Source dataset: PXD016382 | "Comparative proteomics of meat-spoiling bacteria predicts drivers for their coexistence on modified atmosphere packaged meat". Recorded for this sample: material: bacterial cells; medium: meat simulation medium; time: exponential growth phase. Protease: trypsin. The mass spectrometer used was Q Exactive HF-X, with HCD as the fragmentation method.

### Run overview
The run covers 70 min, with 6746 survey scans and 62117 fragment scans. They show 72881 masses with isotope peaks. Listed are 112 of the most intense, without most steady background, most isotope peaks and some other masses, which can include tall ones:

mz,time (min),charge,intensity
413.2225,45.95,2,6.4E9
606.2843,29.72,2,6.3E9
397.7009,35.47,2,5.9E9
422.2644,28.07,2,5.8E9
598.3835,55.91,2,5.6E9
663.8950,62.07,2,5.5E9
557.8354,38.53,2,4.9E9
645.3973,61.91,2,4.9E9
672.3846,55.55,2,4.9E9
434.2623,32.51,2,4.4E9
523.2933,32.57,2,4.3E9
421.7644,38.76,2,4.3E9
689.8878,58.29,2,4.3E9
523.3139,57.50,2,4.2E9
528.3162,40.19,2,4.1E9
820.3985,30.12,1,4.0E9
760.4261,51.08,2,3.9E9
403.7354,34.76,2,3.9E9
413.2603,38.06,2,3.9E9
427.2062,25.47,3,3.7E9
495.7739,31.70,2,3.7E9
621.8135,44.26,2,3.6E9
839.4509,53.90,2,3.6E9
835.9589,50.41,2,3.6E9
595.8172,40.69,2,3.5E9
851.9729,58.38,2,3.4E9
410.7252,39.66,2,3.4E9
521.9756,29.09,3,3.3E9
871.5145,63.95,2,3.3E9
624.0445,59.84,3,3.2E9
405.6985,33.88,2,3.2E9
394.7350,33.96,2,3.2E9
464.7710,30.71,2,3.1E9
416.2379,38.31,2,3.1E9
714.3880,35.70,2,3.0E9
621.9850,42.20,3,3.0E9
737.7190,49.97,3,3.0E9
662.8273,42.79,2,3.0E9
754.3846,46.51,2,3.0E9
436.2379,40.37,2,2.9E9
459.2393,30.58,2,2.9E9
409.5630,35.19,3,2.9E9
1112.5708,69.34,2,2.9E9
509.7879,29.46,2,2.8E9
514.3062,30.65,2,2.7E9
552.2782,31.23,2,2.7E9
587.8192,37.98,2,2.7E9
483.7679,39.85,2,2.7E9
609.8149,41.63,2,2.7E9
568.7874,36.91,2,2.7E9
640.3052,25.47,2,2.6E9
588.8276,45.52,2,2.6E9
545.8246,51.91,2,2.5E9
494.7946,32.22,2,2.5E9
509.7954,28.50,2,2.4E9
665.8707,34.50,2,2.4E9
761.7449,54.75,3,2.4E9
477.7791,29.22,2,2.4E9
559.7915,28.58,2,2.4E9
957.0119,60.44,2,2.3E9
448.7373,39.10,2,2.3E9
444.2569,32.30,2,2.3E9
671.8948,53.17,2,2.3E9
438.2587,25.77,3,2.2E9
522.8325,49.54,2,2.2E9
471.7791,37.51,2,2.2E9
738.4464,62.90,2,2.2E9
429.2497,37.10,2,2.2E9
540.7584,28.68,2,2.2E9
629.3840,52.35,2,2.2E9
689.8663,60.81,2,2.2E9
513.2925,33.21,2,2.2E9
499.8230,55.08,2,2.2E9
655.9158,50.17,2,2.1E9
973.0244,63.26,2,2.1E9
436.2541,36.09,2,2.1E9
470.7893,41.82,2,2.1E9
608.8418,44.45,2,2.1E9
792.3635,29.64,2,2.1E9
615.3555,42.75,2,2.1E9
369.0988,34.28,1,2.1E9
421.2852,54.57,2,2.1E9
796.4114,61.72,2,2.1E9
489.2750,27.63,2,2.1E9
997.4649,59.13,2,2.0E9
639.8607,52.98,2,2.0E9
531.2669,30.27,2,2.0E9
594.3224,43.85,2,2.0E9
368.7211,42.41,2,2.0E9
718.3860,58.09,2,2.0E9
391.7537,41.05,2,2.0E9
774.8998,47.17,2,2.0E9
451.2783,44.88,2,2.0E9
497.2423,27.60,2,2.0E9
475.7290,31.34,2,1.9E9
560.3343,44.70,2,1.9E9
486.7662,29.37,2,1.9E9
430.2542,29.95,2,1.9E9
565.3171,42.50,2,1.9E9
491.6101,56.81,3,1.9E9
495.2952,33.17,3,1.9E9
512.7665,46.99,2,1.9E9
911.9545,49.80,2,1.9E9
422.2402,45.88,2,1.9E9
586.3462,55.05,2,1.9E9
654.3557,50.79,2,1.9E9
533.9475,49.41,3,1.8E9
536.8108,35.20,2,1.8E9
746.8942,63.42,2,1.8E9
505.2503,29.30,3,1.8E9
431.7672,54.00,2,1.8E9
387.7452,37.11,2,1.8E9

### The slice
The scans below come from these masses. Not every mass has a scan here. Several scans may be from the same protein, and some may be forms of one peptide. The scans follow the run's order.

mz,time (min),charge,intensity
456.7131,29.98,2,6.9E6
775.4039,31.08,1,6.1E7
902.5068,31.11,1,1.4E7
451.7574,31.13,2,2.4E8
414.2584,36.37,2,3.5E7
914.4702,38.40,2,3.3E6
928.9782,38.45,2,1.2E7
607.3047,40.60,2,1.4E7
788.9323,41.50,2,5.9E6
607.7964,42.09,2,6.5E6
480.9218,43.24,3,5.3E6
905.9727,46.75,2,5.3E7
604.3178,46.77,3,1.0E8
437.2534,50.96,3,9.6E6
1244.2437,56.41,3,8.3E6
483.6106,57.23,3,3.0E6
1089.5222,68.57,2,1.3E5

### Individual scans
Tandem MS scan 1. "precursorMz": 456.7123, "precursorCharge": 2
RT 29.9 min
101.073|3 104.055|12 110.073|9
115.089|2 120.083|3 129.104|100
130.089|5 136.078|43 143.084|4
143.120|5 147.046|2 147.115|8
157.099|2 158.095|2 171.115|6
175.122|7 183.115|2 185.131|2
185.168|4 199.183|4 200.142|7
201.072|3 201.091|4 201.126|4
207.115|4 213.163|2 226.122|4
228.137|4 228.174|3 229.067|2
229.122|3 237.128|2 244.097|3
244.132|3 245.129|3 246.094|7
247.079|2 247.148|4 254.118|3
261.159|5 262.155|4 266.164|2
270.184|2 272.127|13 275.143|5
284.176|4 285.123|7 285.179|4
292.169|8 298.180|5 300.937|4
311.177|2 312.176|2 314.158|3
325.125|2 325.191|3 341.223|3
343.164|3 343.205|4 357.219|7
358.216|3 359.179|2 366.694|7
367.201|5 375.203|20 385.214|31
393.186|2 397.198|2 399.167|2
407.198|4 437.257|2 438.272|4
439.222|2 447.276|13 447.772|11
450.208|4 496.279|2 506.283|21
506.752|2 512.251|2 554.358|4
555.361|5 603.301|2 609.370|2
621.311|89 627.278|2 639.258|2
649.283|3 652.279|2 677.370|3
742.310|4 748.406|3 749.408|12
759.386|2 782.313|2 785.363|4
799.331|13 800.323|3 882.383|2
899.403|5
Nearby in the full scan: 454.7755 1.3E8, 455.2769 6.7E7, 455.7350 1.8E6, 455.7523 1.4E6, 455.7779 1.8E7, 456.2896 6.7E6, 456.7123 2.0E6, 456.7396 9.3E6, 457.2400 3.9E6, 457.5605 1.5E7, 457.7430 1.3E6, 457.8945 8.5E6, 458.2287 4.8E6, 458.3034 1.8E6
Match: LGDDLNHE
How sure: 90%
Next best: none
Source protein: PadR family transcriptional regulator (CKN69_02175, A0A2R8A2M7)
Ion assignments: 799.33: y7, 110.07: H immonium, 285.12: y2, 171.12: b2, 143.12: a2, 742.31: y6, 627.28: y5, 782.31: y7-17, 399.17: y3, 512.25: y4

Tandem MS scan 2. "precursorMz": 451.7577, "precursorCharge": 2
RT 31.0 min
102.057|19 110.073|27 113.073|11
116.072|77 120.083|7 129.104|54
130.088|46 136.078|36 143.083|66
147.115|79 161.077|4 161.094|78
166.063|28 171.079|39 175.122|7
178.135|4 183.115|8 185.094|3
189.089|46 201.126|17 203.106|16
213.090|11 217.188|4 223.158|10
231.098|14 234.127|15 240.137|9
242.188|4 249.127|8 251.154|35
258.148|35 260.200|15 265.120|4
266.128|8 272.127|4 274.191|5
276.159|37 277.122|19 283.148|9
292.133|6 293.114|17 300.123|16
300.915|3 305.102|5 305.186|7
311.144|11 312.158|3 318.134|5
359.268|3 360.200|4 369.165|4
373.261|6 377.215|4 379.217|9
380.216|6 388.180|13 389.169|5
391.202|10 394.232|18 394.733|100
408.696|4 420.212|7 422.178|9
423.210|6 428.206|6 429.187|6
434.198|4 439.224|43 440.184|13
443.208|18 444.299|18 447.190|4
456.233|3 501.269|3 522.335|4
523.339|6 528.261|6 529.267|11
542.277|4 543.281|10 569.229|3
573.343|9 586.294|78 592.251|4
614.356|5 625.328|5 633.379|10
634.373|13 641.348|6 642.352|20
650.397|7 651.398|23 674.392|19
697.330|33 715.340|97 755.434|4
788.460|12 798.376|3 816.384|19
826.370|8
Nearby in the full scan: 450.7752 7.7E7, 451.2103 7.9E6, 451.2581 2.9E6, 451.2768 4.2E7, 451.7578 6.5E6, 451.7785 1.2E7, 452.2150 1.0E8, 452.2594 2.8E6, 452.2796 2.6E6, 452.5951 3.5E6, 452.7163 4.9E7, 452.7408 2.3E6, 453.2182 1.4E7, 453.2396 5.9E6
Match: EVTEAVVR
How sure: 90%
Next best: none
Source protein: Tautomerase (CKN69_08835, A0A4R9CJ71)
Ion assignments: 674.39: y6, 102.06: a1, 444.30: y4, 201.13: a2, 573.34: y5, 175.12: y1, 373.26: y3, 274.19: y2, 312.16: b3-18

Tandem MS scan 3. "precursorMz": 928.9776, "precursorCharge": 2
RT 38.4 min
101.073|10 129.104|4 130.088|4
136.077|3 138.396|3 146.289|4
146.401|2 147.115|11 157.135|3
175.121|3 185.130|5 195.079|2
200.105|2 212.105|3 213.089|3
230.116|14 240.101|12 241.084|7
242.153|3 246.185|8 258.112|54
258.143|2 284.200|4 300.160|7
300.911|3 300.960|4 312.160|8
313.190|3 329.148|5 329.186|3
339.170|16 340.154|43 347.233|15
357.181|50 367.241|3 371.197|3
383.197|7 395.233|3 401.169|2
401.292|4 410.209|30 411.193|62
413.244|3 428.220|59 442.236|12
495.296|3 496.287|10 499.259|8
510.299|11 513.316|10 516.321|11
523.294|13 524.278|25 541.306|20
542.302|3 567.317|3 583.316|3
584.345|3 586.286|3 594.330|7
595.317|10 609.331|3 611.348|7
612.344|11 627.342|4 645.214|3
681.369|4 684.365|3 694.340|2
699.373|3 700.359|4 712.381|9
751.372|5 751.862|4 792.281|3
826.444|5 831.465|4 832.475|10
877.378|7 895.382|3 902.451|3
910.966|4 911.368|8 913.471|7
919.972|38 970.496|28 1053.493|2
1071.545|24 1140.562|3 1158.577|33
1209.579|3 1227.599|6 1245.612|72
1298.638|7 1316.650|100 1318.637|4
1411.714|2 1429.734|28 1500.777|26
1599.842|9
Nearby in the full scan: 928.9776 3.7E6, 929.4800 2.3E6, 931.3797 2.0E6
Match: QEVAIASSTGSNTTYTVK
How sure: 99%
Next best: none
Source protein: Helix-turn-helix domain-containing protein (CKN69_12480, A0A2R8A1L5)
Ion assignments: 1316.65: y13, 1245.61: y12, 411.19: b4-17, 428.22: b4, 258.11: b2, 357.18: b3, 340.15: b3-17, 919.97: prec-18(2+), 1158.58: y11, 410.21: b4-18, 970.50: y9, 1429.73: y14, 1500.78: y15, 524.28: b5-17, 1071.55: y10, 541.31: b5, 339.17: b3-18, 347.23: y3, 230.12: a2, 523.29: b5-18, 240.10: b2-18, 510.30: y4, 612.34: b6, 147.12: y1, 101.07: a1, 595.32: b6-17, 1599.84: y16, 246.19: y2, 611.35: y5, 1298.64: y13-18, 300.16: int EVA, 913.47: y8, 241.08: b2-17, 594.33: b6-18, 1227.60: y12-18, 826.44: y7, 185.13: int AI, 284.20: int VAI, 129.10: y1-18, 681.37: b7-18, 130.09: y1-17, 413.24: int EVAI, 157.14: int AI-28, 329.19: a3, 584.35: a6, 699.37: b7, 1140.56: y11-18, 136.08: Y immonium, 1411.71: y14-18

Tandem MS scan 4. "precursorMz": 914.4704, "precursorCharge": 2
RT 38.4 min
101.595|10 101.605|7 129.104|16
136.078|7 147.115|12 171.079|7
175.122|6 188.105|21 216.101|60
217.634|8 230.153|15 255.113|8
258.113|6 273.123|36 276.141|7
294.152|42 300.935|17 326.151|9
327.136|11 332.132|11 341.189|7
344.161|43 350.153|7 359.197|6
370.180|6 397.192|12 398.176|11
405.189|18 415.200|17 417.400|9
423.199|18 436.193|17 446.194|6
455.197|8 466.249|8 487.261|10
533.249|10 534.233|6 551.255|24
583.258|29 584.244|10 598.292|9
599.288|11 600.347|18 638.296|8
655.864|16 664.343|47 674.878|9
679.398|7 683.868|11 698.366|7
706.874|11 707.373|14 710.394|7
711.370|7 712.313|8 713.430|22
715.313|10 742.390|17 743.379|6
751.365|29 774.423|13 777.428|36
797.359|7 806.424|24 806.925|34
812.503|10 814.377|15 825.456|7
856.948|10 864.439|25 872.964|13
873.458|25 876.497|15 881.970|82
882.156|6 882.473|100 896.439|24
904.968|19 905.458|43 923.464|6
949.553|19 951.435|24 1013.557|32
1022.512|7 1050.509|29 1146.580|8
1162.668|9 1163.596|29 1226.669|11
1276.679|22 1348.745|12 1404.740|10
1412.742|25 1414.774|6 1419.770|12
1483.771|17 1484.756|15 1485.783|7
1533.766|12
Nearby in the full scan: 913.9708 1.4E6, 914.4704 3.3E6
Match: NTGAAGENVHVILQEM(ox)K as its M+1 isotope
How sure: 99%
Next best: none
Source protein: Tautomerase (CKN69_08835, A0A4R9CJ71)
Ion assignments: 882.47: prec-64(2+) isotope, 881.97: prec-64(2+), 216.10: b2, 664.34: y5, 344.16: b4, 905.46: prec-17(2+), 294.15: y2, 777.43: y6, 273.12: b3, 806.93: y15(2+) isotope, 1013.56: y8, 1163.60: b12, 583.26: b7-18, 1050.51: b11, 1412.74: y12, 951.44: b10, 551.26: y4, 806.42: y15(2+), 713.43: y6-64, 1276.68: b13, 188.11: a2, 949.55: y8-64, 904.97: prec-18(2+), 405.19: y3-18, 423.20: y3, 600.35: y5-64, 415.20: b5, 742.39: y13(2+), 1483.77: y13, 129.10: y1-18, 876.50: y7, 814.38: b9, 230.15: y2-64, 707.37: y12(2+) isotope, 774.42: y15-64(2+), 147.12: y1, 1419.77: y13-64, 1348.75: y12-64, 397.19: b5-18, 706.87: y12(2+), 327.14: b4-17, 398.18: b5-17, 1226.67: y10, 856.95: y16(2+), 1404.74: b14, 715.31: b8, 584.24: b7-17, 812.50: y7-64, 533.25: y4-18, 326.15: b4-18, 1162.67: y10-64, 455.20: b6-17, 1146.58: b12-17, 255.11: b3-18, 710.39: y13-64(2+), 1022.51: a11, 797.36: b9-17, 698.37: y12-17(2+), 276.14: y2-18, 359.20: y3-64, 534.23: y4-17, 258.11: int QE

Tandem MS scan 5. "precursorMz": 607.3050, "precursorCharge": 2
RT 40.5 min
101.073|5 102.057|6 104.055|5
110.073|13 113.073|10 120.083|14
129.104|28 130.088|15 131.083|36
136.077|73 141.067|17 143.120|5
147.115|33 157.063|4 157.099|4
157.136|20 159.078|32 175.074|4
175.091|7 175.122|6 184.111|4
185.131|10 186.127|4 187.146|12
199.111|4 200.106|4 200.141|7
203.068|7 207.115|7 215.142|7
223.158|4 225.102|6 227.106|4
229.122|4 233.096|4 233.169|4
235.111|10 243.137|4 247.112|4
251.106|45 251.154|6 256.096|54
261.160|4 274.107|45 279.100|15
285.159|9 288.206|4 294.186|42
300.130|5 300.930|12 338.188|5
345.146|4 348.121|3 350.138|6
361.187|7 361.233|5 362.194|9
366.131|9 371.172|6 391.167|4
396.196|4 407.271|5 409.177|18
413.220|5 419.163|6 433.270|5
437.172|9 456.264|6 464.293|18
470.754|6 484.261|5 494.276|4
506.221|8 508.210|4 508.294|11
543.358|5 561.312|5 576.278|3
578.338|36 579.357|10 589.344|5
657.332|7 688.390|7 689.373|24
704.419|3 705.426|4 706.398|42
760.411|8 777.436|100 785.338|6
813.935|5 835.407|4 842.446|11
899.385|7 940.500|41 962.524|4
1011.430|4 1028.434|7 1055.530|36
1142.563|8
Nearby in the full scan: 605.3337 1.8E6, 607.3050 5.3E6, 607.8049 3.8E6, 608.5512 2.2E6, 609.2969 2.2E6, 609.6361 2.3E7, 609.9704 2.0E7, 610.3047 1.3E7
Match: ASDYAQNGIFK
How sure: 99%
Next best: none
Source protein: Tautomerase (CKN69_08835, A0A4R9CJ71)
Ion assignments: 777.44: y7, 136.08: Y immonium, 256.10: b3-18, 251.11: int DY-28, 274.11: b3, 706.40: y6, 294.19: y2, 940.50: y8, 1055.53: y9, 578.34: y5, 131.08: a2, 147.12: y1, 159.08: b2, 129.10: y1-18, 689.37: y6-17, 464.29: y4, 409.18: a4, 141.07: b2-18, 130.09: y1-17, 279.10: int DY, 120.08: F immonium, 235.11: int YA, 285.16: int NGI, 437.17: b4, 760.41: y7-17, 1142.56: y10, 203.07: int SD, 207.12: int YA-28, 419.16: b4-18, 350.14: int DYA, 470.75: y8(2+), 371.17: int AQNG, 561.31: y5-17, 407.27: y3, 101.07: Q immonium, 413.22: int QNGI, 508.21: b5, 175.07: int SD-28, 200.11: int AQ

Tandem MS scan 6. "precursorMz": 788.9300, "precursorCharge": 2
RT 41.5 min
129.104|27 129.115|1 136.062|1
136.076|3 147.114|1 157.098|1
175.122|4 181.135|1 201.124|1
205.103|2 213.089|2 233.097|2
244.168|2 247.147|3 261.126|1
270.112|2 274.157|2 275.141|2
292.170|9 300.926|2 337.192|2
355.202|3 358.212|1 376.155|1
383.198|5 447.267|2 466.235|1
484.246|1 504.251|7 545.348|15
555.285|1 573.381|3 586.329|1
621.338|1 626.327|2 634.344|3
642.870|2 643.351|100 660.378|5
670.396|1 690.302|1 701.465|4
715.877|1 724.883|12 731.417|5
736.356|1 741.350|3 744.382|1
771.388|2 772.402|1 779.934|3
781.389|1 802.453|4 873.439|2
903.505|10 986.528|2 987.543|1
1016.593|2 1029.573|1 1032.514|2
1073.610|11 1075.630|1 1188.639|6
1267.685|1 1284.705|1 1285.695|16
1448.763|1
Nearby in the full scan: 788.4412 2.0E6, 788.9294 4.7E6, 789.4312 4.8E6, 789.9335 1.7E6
Match: FQIDSAGKLLDANGK
How sure: 30%
Next best: none
Source protein: VWA domain-containing protein (CNY62_04250, A0A1D2LLL7, Brochothrix thermosphacta), if the peptide is right
Ion assignments: 129.10: y1-18, 1073.61: b10, 504.25: b4, 1188.64: b11, 147.11: y1, 621.34: b12-18(2+), 715.88: b14(2+)

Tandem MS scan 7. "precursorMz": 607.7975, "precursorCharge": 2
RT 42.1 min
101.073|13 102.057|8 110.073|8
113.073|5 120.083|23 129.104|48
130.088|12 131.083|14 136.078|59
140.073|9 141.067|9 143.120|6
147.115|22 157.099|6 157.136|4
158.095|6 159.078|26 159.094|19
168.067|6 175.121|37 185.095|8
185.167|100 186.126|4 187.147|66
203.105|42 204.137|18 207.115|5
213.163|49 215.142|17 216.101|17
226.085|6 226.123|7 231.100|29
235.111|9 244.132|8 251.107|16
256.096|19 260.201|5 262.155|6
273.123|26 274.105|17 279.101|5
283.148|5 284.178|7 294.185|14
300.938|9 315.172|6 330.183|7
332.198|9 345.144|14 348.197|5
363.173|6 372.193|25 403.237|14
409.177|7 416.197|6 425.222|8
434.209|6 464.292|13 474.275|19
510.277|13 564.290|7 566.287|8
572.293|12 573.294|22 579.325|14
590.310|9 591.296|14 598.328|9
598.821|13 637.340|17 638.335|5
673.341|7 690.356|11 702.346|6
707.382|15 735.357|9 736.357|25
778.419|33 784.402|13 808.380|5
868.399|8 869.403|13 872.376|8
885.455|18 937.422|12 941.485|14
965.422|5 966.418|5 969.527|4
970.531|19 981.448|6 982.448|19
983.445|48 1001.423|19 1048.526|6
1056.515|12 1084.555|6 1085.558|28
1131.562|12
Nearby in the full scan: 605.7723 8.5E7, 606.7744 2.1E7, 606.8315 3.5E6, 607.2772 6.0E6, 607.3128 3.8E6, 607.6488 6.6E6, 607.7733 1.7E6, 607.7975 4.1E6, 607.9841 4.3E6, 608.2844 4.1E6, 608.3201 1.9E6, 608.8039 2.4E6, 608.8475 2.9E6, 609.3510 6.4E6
Against scan 5, this peptide measures about 0.99 Da heavier. Recurring here: that scan's b2, b3, y1, y2 and y4. Moved by the same mass: that scan's y5 to 579.33, y6 to 707.38, y7 to 778.42, y8 to 941.49, y9 to 1056.52.
Match: ASDYAQN(deam)GIFK
How sure: 99%
Next best: none
Source protein: Tautomerase (CKN69_08835, A0A4R9CJ71)
Ion assignments: 136.08: Y immonium, 129.10: y1-18, 778.42: y7, 159.08: b2, 120.08: F immonium, 147.12: y1, 256.10: b3-18, 274.11: b3, 707.38: y6, 294.19: y2, 579.33: y5, 941.49: y8, 131.08: a2, 101.07: Q immonium, 464.29: y4, 130.09: y1-17, 1056.52: y9, 690.36: y6-17, 141.07: b2-18, 363.17: int YAQ

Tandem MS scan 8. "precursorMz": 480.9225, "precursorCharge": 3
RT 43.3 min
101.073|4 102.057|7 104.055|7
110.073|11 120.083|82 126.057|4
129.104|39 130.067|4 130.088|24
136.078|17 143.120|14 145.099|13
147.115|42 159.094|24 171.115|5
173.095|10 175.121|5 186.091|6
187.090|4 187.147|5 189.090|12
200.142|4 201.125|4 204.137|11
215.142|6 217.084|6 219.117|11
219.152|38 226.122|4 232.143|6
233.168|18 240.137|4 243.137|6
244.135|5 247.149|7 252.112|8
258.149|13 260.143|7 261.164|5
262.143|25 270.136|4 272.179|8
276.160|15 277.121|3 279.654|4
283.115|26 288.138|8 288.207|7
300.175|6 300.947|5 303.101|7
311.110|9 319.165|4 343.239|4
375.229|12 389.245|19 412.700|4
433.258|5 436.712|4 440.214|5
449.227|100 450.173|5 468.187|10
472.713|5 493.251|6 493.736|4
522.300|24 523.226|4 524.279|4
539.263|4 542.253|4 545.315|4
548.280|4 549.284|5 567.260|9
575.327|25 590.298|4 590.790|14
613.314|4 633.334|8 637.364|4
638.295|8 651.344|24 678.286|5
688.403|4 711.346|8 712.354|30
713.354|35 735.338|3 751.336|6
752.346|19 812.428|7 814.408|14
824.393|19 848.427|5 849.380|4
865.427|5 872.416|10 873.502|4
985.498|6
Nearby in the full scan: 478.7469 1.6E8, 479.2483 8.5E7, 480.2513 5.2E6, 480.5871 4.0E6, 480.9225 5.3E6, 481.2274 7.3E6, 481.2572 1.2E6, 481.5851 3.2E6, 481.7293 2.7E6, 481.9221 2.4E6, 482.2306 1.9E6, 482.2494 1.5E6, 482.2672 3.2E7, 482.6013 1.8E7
Match: SENHVANIWLEK as its M+1 isotope
How sure: 99%
Next best: none
Source protein: Helix-turn-helix domain-containing protein (CKN69_12480, A0A2R8A1L5)
Ion assignments: 147.12: y1, 129.10: y1-18, 575.33: y4, 130.09: y1-17, 159.09: W immonium, 389.25: y3, 752.35: b7, 276.16: y2, 258.15: y2-18, 189.09: a2, 110.07: H immonium, 468.19: b4, 567.26: b5, 638.30: b6, 102.06: E immonium, 217.08: b2, 450.17: b4-18, 865.43: b8, 279.65: y4-17(2+), 688.40: y5, 130.07: y2-17(2+), 873.50: y7, 539.26: a5

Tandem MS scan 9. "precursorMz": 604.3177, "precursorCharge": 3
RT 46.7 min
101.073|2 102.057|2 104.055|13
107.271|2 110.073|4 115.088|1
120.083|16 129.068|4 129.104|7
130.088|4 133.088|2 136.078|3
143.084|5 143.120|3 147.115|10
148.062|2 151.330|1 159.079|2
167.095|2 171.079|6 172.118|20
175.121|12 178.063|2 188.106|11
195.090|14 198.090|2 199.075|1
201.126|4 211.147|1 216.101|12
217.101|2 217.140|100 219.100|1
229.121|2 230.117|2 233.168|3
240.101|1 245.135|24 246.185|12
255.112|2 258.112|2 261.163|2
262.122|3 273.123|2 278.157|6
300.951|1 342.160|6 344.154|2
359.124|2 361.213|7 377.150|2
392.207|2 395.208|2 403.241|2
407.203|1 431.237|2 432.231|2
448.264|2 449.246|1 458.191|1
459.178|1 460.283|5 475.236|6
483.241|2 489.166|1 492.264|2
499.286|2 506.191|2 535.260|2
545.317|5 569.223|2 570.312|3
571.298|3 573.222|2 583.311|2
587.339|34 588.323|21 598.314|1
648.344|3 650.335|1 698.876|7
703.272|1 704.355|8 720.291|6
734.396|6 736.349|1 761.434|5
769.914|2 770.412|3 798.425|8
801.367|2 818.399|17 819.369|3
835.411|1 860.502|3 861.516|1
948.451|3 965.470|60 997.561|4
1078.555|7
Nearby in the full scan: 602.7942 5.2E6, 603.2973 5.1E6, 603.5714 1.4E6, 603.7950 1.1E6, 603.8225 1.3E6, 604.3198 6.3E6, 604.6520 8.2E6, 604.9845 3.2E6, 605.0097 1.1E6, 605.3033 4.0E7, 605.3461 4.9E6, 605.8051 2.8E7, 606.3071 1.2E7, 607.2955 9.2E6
Match: NTGAAGENVHVILQEMK
How sure: 99%
Next best: none
Source protein: Tautomerase (CKN69_08835, A0A4R9CJ71)
Ion assignments: 104.06: M immonium, 216.10: b2, 188.11: a2, 147.12: y1, 798.43: y15(2+), 698.88: y12(2+), 129.10: y1-18, 278.16: y2, 734.40: y13(2+), 761.43: y6, 997.56: y8, 130.09: y1-17, 110.07: H immonium, 860.50: y7, 648.34: y5, 770.41: y14(2+) isotope, 769.91: y14(2+), 273.12: b3, 499.29: y8(2+), 255.11: b3-18, 101.07: Q immonium, 198.09: b2-18, 535.26: y4, 102.06: E immonium, 199.08: b2-17, 598.31: prec-18(3+), 407.20: y3
Likely interfering peptide: MIFNDEVDVK, charge 2, m/z 605.30; its peaks: 245.14: b2, 246.19: y2, 361.21: y3, 392.21: b3, 460.28: y4, 704.36: y6, 818.40: y7, 965.47: y8, 1078.56: y9

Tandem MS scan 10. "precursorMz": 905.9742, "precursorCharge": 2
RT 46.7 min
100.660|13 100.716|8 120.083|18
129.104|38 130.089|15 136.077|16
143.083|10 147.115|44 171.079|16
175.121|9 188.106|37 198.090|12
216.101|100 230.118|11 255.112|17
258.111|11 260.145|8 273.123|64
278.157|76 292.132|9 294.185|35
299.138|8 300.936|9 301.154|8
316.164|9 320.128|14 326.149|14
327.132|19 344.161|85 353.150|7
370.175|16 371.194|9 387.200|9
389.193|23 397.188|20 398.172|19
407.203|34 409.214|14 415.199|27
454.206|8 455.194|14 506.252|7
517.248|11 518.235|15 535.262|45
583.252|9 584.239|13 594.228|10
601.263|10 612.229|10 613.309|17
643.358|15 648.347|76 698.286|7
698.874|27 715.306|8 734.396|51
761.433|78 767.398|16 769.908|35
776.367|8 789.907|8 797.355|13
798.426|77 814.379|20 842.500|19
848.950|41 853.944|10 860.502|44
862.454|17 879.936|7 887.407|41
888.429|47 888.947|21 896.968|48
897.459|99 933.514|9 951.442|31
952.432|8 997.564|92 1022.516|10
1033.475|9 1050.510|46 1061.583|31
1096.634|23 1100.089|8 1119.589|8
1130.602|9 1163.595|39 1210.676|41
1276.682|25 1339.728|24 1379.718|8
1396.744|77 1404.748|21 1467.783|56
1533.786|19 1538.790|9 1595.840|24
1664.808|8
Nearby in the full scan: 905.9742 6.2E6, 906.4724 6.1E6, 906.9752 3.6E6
Same neutral mass as scan 9, at another charge and at about the same time. Shared peaks include scan 9's y5, y6, y7, y8, y12(2+), y13(2+), y14(2+) and y15(2+).
Match: NTGAAGENVHVILQEMK
How sure: 99%
Next best: none
Source protein: Tautomerase (CKN69_08835, A0A4R9CJ71)
Ion assignments: 216.10: b2, 897.46: prec-17(2+), 997.56: y8, 344.16: b4, 761.43: y6, 1396.74: y12, 798.43: y15(2+), 278.16: y2, 648.35: y5, 273.12: b3, 1467.78: y13, 734.40: y13(2+), 896.97: prec-18(2+), 1050.51: b11, 535.26: y4, 860.50: y7, 147.12: y1, 1210.68: y10, 848.95: y16(2+), 1163.60: b12, 129.10: y1-18, 188.11: a2, 769.91: y14(2+), 407.20: y3, 951.44: b10, 698.87: y12(2+), 415.20: b5, 1276.68: b13, 1339.73: y11, 1595.84: y15, 1096.63: y9, 389.19: y3-18, 1404.75: b14, 814.38: b9, 397.19: b5-18, 1533.79: b15, 327.13: b4-17, 398.17: b5-17, 255.11: b3-18, 767.40: b15(2+), 130.09: y1-17, 518.24: y4-17, 455.19: b6-17, 326.15: b4-18, 797.36: b9-17, 584.24: b7-17, 198.09: b2-18, 258.11: int QE, 517.25: y4-18, 230.12: int TGA, 1022.52: a11, 143.08: int AA, 601.26: b7, 583.25: b7-18, 316.16: a4, 1033.48: b11-17, 260.15: y2-18, 301.15: int TGAA, 715.31: b8, 789.91: y15-17(2+), 454.21: b6-18, 1379.72: y12-17, 698.29: b8-17

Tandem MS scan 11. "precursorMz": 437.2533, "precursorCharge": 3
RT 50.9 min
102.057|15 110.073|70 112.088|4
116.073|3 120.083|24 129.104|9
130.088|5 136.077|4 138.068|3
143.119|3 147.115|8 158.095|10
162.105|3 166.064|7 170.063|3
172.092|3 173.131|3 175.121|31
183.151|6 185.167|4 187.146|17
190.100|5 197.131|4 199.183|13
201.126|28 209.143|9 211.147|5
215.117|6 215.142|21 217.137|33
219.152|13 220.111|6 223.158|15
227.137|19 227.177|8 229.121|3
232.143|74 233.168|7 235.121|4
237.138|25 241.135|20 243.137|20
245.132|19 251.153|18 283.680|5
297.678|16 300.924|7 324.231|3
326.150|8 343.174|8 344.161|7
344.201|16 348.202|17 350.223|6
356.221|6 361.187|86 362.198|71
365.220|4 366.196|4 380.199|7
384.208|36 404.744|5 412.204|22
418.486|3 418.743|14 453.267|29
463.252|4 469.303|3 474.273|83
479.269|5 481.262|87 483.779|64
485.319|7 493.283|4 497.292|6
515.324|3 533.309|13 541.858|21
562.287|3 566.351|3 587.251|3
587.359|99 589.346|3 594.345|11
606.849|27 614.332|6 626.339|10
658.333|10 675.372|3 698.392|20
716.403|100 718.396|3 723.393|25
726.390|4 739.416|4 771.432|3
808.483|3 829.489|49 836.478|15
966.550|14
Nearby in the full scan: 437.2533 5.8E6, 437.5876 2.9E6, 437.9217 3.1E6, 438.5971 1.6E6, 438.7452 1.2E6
Match: PFVHIELIEGR
How sure: 99%
Next best: none
Source protein: Tautomerase (CKN69_08835, A0A4R9CJ71)
Ion assignments: 716.40: y6, 587.36: y5, 481.26: b4, 361.19: y3, 474.27: y4, 232.14: y2, 362.20: b6(2+), 110.07: H immonium, 483.78: y8(2+), 829.49: y7, 384.21: int FVH, 217.14: a2, 175.12: y1, 453.27: a4, 606.85: y10(2+), 237.14: int VH, 723.39: b6, 120.08: F immonium, 215.14: int IE-28, 241.14: b4(2+), 698.39: y6-18, 243.14: int IE, 245.13: b2, 251.15: int HI, 344.20: b3, 297.68: b5(2+), 223.16: int HI-28, 102.06: E immonium, 836.48: b7, 966.55: y8, 418.74: b7(2+), 199.18: int LI-28, 533.31: y9(2+), 594.35: b5, 158.10: y1-17, 209.14: int VH-28, 343.17: y3-18, 227.18: int LI, 380.20: int HIE, 344.16: y3-17, 497.29: int FVHI, 215.12: y2-17, 350.22: int VHI, 356.22: int IEL, 479.27: int VHIE, 112.09: R-17 immonium, 493.28: int HIEL, 463.25: b4-18, 566.35: a5, 172.09: y3-18(2+), 808.48: a7

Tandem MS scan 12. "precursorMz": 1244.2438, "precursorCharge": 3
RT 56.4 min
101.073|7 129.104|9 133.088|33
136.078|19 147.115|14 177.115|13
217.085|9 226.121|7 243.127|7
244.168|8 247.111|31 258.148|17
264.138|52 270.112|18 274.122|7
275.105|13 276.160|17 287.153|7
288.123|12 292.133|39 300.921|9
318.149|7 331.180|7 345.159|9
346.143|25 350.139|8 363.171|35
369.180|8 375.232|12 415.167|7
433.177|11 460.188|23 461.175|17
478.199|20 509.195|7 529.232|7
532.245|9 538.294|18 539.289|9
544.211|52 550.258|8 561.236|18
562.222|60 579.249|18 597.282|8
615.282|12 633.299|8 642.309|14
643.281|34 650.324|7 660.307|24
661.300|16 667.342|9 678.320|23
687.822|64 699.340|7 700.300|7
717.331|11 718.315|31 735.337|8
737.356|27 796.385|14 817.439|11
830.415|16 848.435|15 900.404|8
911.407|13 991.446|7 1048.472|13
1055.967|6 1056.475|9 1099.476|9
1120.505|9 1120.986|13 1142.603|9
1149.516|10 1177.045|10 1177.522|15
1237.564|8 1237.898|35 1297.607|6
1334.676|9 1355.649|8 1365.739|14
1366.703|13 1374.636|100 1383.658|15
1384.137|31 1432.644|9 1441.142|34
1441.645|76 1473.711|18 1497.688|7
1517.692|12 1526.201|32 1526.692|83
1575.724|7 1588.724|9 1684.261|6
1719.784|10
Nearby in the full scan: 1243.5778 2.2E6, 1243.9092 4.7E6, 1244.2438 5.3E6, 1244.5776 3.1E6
Match: QYADTVGLN(deam)GDQLLEEYTEDVPQTHDEEYVEK as its M+2 isotope
How sure: 85%
Next best: none
Source protein: Helix-turn-helix domain-containing protein (CKN69_12480, A0A2R8A1L5)
Ion assignments: 1374.64: y11, 1526.69: y26(2+) isotope, 1441.65: y24(2+) isotope, 687.82: y11(2+), 562.22: b5-17, 264.14: a2, 292.13: b2, 1237.90: prec-17(3+), 363.17: b3, 1441.14: y24(2+), 1526.20: y26(2+), 718.32: b7-17, 737.36: y12(2+), 346.14: b3-17, 660.31: b6-18, 678.32: b6, 460.19: b4-18, 478.20: b4, 136.08: Y immonium, 270.11: int ADT-18, 561.24: b5-18, 1473.71: y12, 538.29: y4, 579.25: b5, 276.16: y2, 258.15: y2-18, 461.18: b4-17, 661.30: b6-17, 830.42: b8-18, 848.44: b8, 796.39: y6, 147.12: y1, 911.41: y7, 1048.47: y8, 275.11: b2-17, 1517.69: y26-17(2+), 375.23: y3, 288.12: int ADT, 717.33: b7-18, 1149.52: y9, 1177.05: y19(2+), 129.10: y1-18, 345.16: b3-18, 217.09: int DT, 667.34: y5, 1432.64: y24-17(2+), 1588.72: y13, 1056.48: y17(2+) isotope, 1120.51: y18(2+), 350.14: int YAD, 735.34: b7, 1237.56: prec-18(3+), 1575.72: y27(2+), 274.12: b2-18, 1497.69: y25(2+), 991.45: y16(2+), 226.12: int PQ, 509.20: int YTED, 650.32: a6, 101.07: a1, 1297.61: y21(2+), 1055.97: y17(2+)

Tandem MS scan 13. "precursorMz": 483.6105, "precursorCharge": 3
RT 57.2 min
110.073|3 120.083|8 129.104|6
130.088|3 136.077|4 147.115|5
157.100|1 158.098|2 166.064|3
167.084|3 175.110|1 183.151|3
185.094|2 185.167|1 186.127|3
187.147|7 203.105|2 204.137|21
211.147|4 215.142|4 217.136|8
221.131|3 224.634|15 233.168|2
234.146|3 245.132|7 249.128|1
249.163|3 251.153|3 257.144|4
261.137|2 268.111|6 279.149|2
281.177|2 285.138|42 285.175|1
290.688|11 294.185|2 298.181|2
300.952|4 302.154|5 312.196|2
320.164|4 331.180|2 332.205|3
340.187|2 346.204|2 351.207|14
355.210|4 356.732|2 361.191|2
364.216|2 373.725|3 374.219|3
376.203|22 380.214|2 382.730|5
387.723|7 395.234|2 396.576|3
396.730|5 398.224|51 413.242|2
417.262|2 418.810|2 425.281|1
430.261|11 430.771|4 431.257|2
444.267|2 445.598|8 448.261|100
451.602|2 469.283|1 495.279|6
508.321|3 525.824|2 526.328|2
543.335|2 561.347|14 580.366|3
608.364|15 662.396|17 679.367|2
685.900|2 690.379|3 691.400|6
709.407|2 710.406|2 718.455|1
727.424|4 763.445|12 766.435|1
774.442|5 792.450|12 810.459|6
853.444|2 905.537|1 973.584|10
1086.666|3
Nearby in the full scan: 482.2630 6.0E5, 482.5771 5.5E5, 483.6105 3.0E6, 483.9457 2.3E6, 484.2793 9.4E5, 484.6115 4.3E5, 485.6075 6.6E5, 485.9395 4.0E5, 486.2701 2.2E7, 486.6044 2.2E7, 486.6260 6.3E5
Match: no confident match

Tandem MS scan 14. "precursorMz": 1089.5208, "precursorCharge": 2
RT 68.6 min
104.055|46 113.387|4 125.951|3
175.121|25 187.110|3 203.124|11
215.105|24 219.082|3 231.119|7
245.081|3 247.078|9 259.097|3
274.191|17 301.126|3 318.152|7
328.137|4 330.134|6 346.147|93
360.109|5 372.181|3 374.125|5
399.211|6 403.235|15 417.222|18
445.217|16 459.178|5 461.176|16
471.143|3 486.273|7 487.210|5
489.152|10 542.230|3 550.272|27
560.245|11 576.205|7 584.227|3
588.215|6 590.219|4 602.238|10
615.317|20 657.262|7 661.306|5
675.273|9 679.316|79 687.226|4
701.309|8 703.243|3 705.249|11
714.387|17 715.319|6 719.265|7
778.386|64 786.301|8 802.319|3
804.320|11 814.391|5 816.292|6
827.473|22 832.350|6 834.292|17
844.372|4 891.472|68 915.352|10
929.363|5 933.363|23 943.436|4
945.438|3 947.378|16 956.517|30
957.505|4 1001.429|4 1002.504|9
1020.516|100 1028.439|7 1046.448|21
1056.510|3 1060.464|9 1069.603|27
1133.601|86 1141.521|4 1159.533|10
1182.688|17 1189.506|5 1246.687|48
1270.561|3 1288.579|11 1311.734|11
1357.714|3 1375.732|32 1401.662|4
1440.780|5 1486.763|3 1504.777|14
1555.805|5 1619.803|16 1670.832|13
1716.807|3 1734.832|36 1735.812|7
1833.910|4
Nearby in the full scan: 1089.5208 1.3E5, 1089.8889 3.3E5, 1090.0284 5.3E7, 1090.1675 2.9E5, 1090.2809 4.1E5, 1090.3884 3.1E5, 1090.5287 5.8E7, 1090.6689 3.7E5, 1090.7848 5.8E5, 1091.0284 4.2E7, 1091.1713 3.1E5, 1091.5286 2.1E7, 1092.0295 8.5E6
Match: none found

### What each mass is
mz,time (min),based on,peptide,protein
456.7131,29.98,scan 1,LGDDLNHE,PadR family transcriptional regulator (A0A2R8A2M7)
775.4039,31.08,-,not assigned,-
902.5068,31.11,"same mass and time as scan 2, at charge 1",EVTEAVVR,Tautomerase (A0A4R9CJ71)
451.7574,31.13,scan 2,EVTEAVVR,Tautomerase (A0A4R9CJ71)
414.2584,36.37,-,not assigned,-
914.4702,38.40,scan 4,NTGAAGENVHVILQEM(ox)K as its M+1 isotope,Tautomerase (A0A4R9CJ71)
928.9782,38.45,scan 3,QEVAIASSTGSNTTYTVK,Helix-turn-helix domain-containing protein (A0A2R8A1L5)
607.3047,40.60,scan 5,ASDYAQNGIFK,Tautomerase (A0A4R9CJ71)
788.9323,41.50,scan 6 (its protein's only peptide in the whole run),FQIDSAGKLLDANGK (only a guess),"VWA domain-containing protein (A0A1D2LLL7), if the peptide is right (rests on one peptide)"
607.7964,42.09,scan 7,ASDYAQN(deam)GIFK,Tautomerase (A0A4R9CJ71)
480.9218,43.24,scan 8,SENHVANIWLEK as its M+1 isotope,Helix-turn-helix domain-containing protein (A0A2R8A1L5)
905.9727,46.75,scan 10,NTGAAGENVHVILQEMK,Tautomerase (A0A4R9CJ71)
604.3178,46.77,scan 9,NTGAAGENVHVILQEMK,Tautomerase (A0A4R9CJ71)
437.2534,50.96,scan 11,PFVHIELIEGR,Tautomerase (A0A4R9CJ71)
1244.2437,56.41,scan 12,QYADTVGLN(deam)GDQLLEEYTEDVPQTHDEEYVEK as its M+2 isotope,Helix-turn-helix domain-containing protein (A0A2R8A1L5)
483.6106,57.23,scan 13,not assigned,-
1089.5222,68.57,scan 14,not assigned,-

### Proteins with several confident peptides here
- Scans 2, 4, 5, 7, 9, 10 and 11: 4 peptides of Tautomerase (CKN69_08835, A0A4R9CJ71). These scans cover residues 2-12 and 23-58 of its 59 residues.
- Scans 3, 8 and 12: 3 peptides of Helix-turn-helix domain-containing protein (CKN69_12480, A0A2R8A1L5). These scans cover residues 56-87, 95-106 and 181-198 of its 289 residues.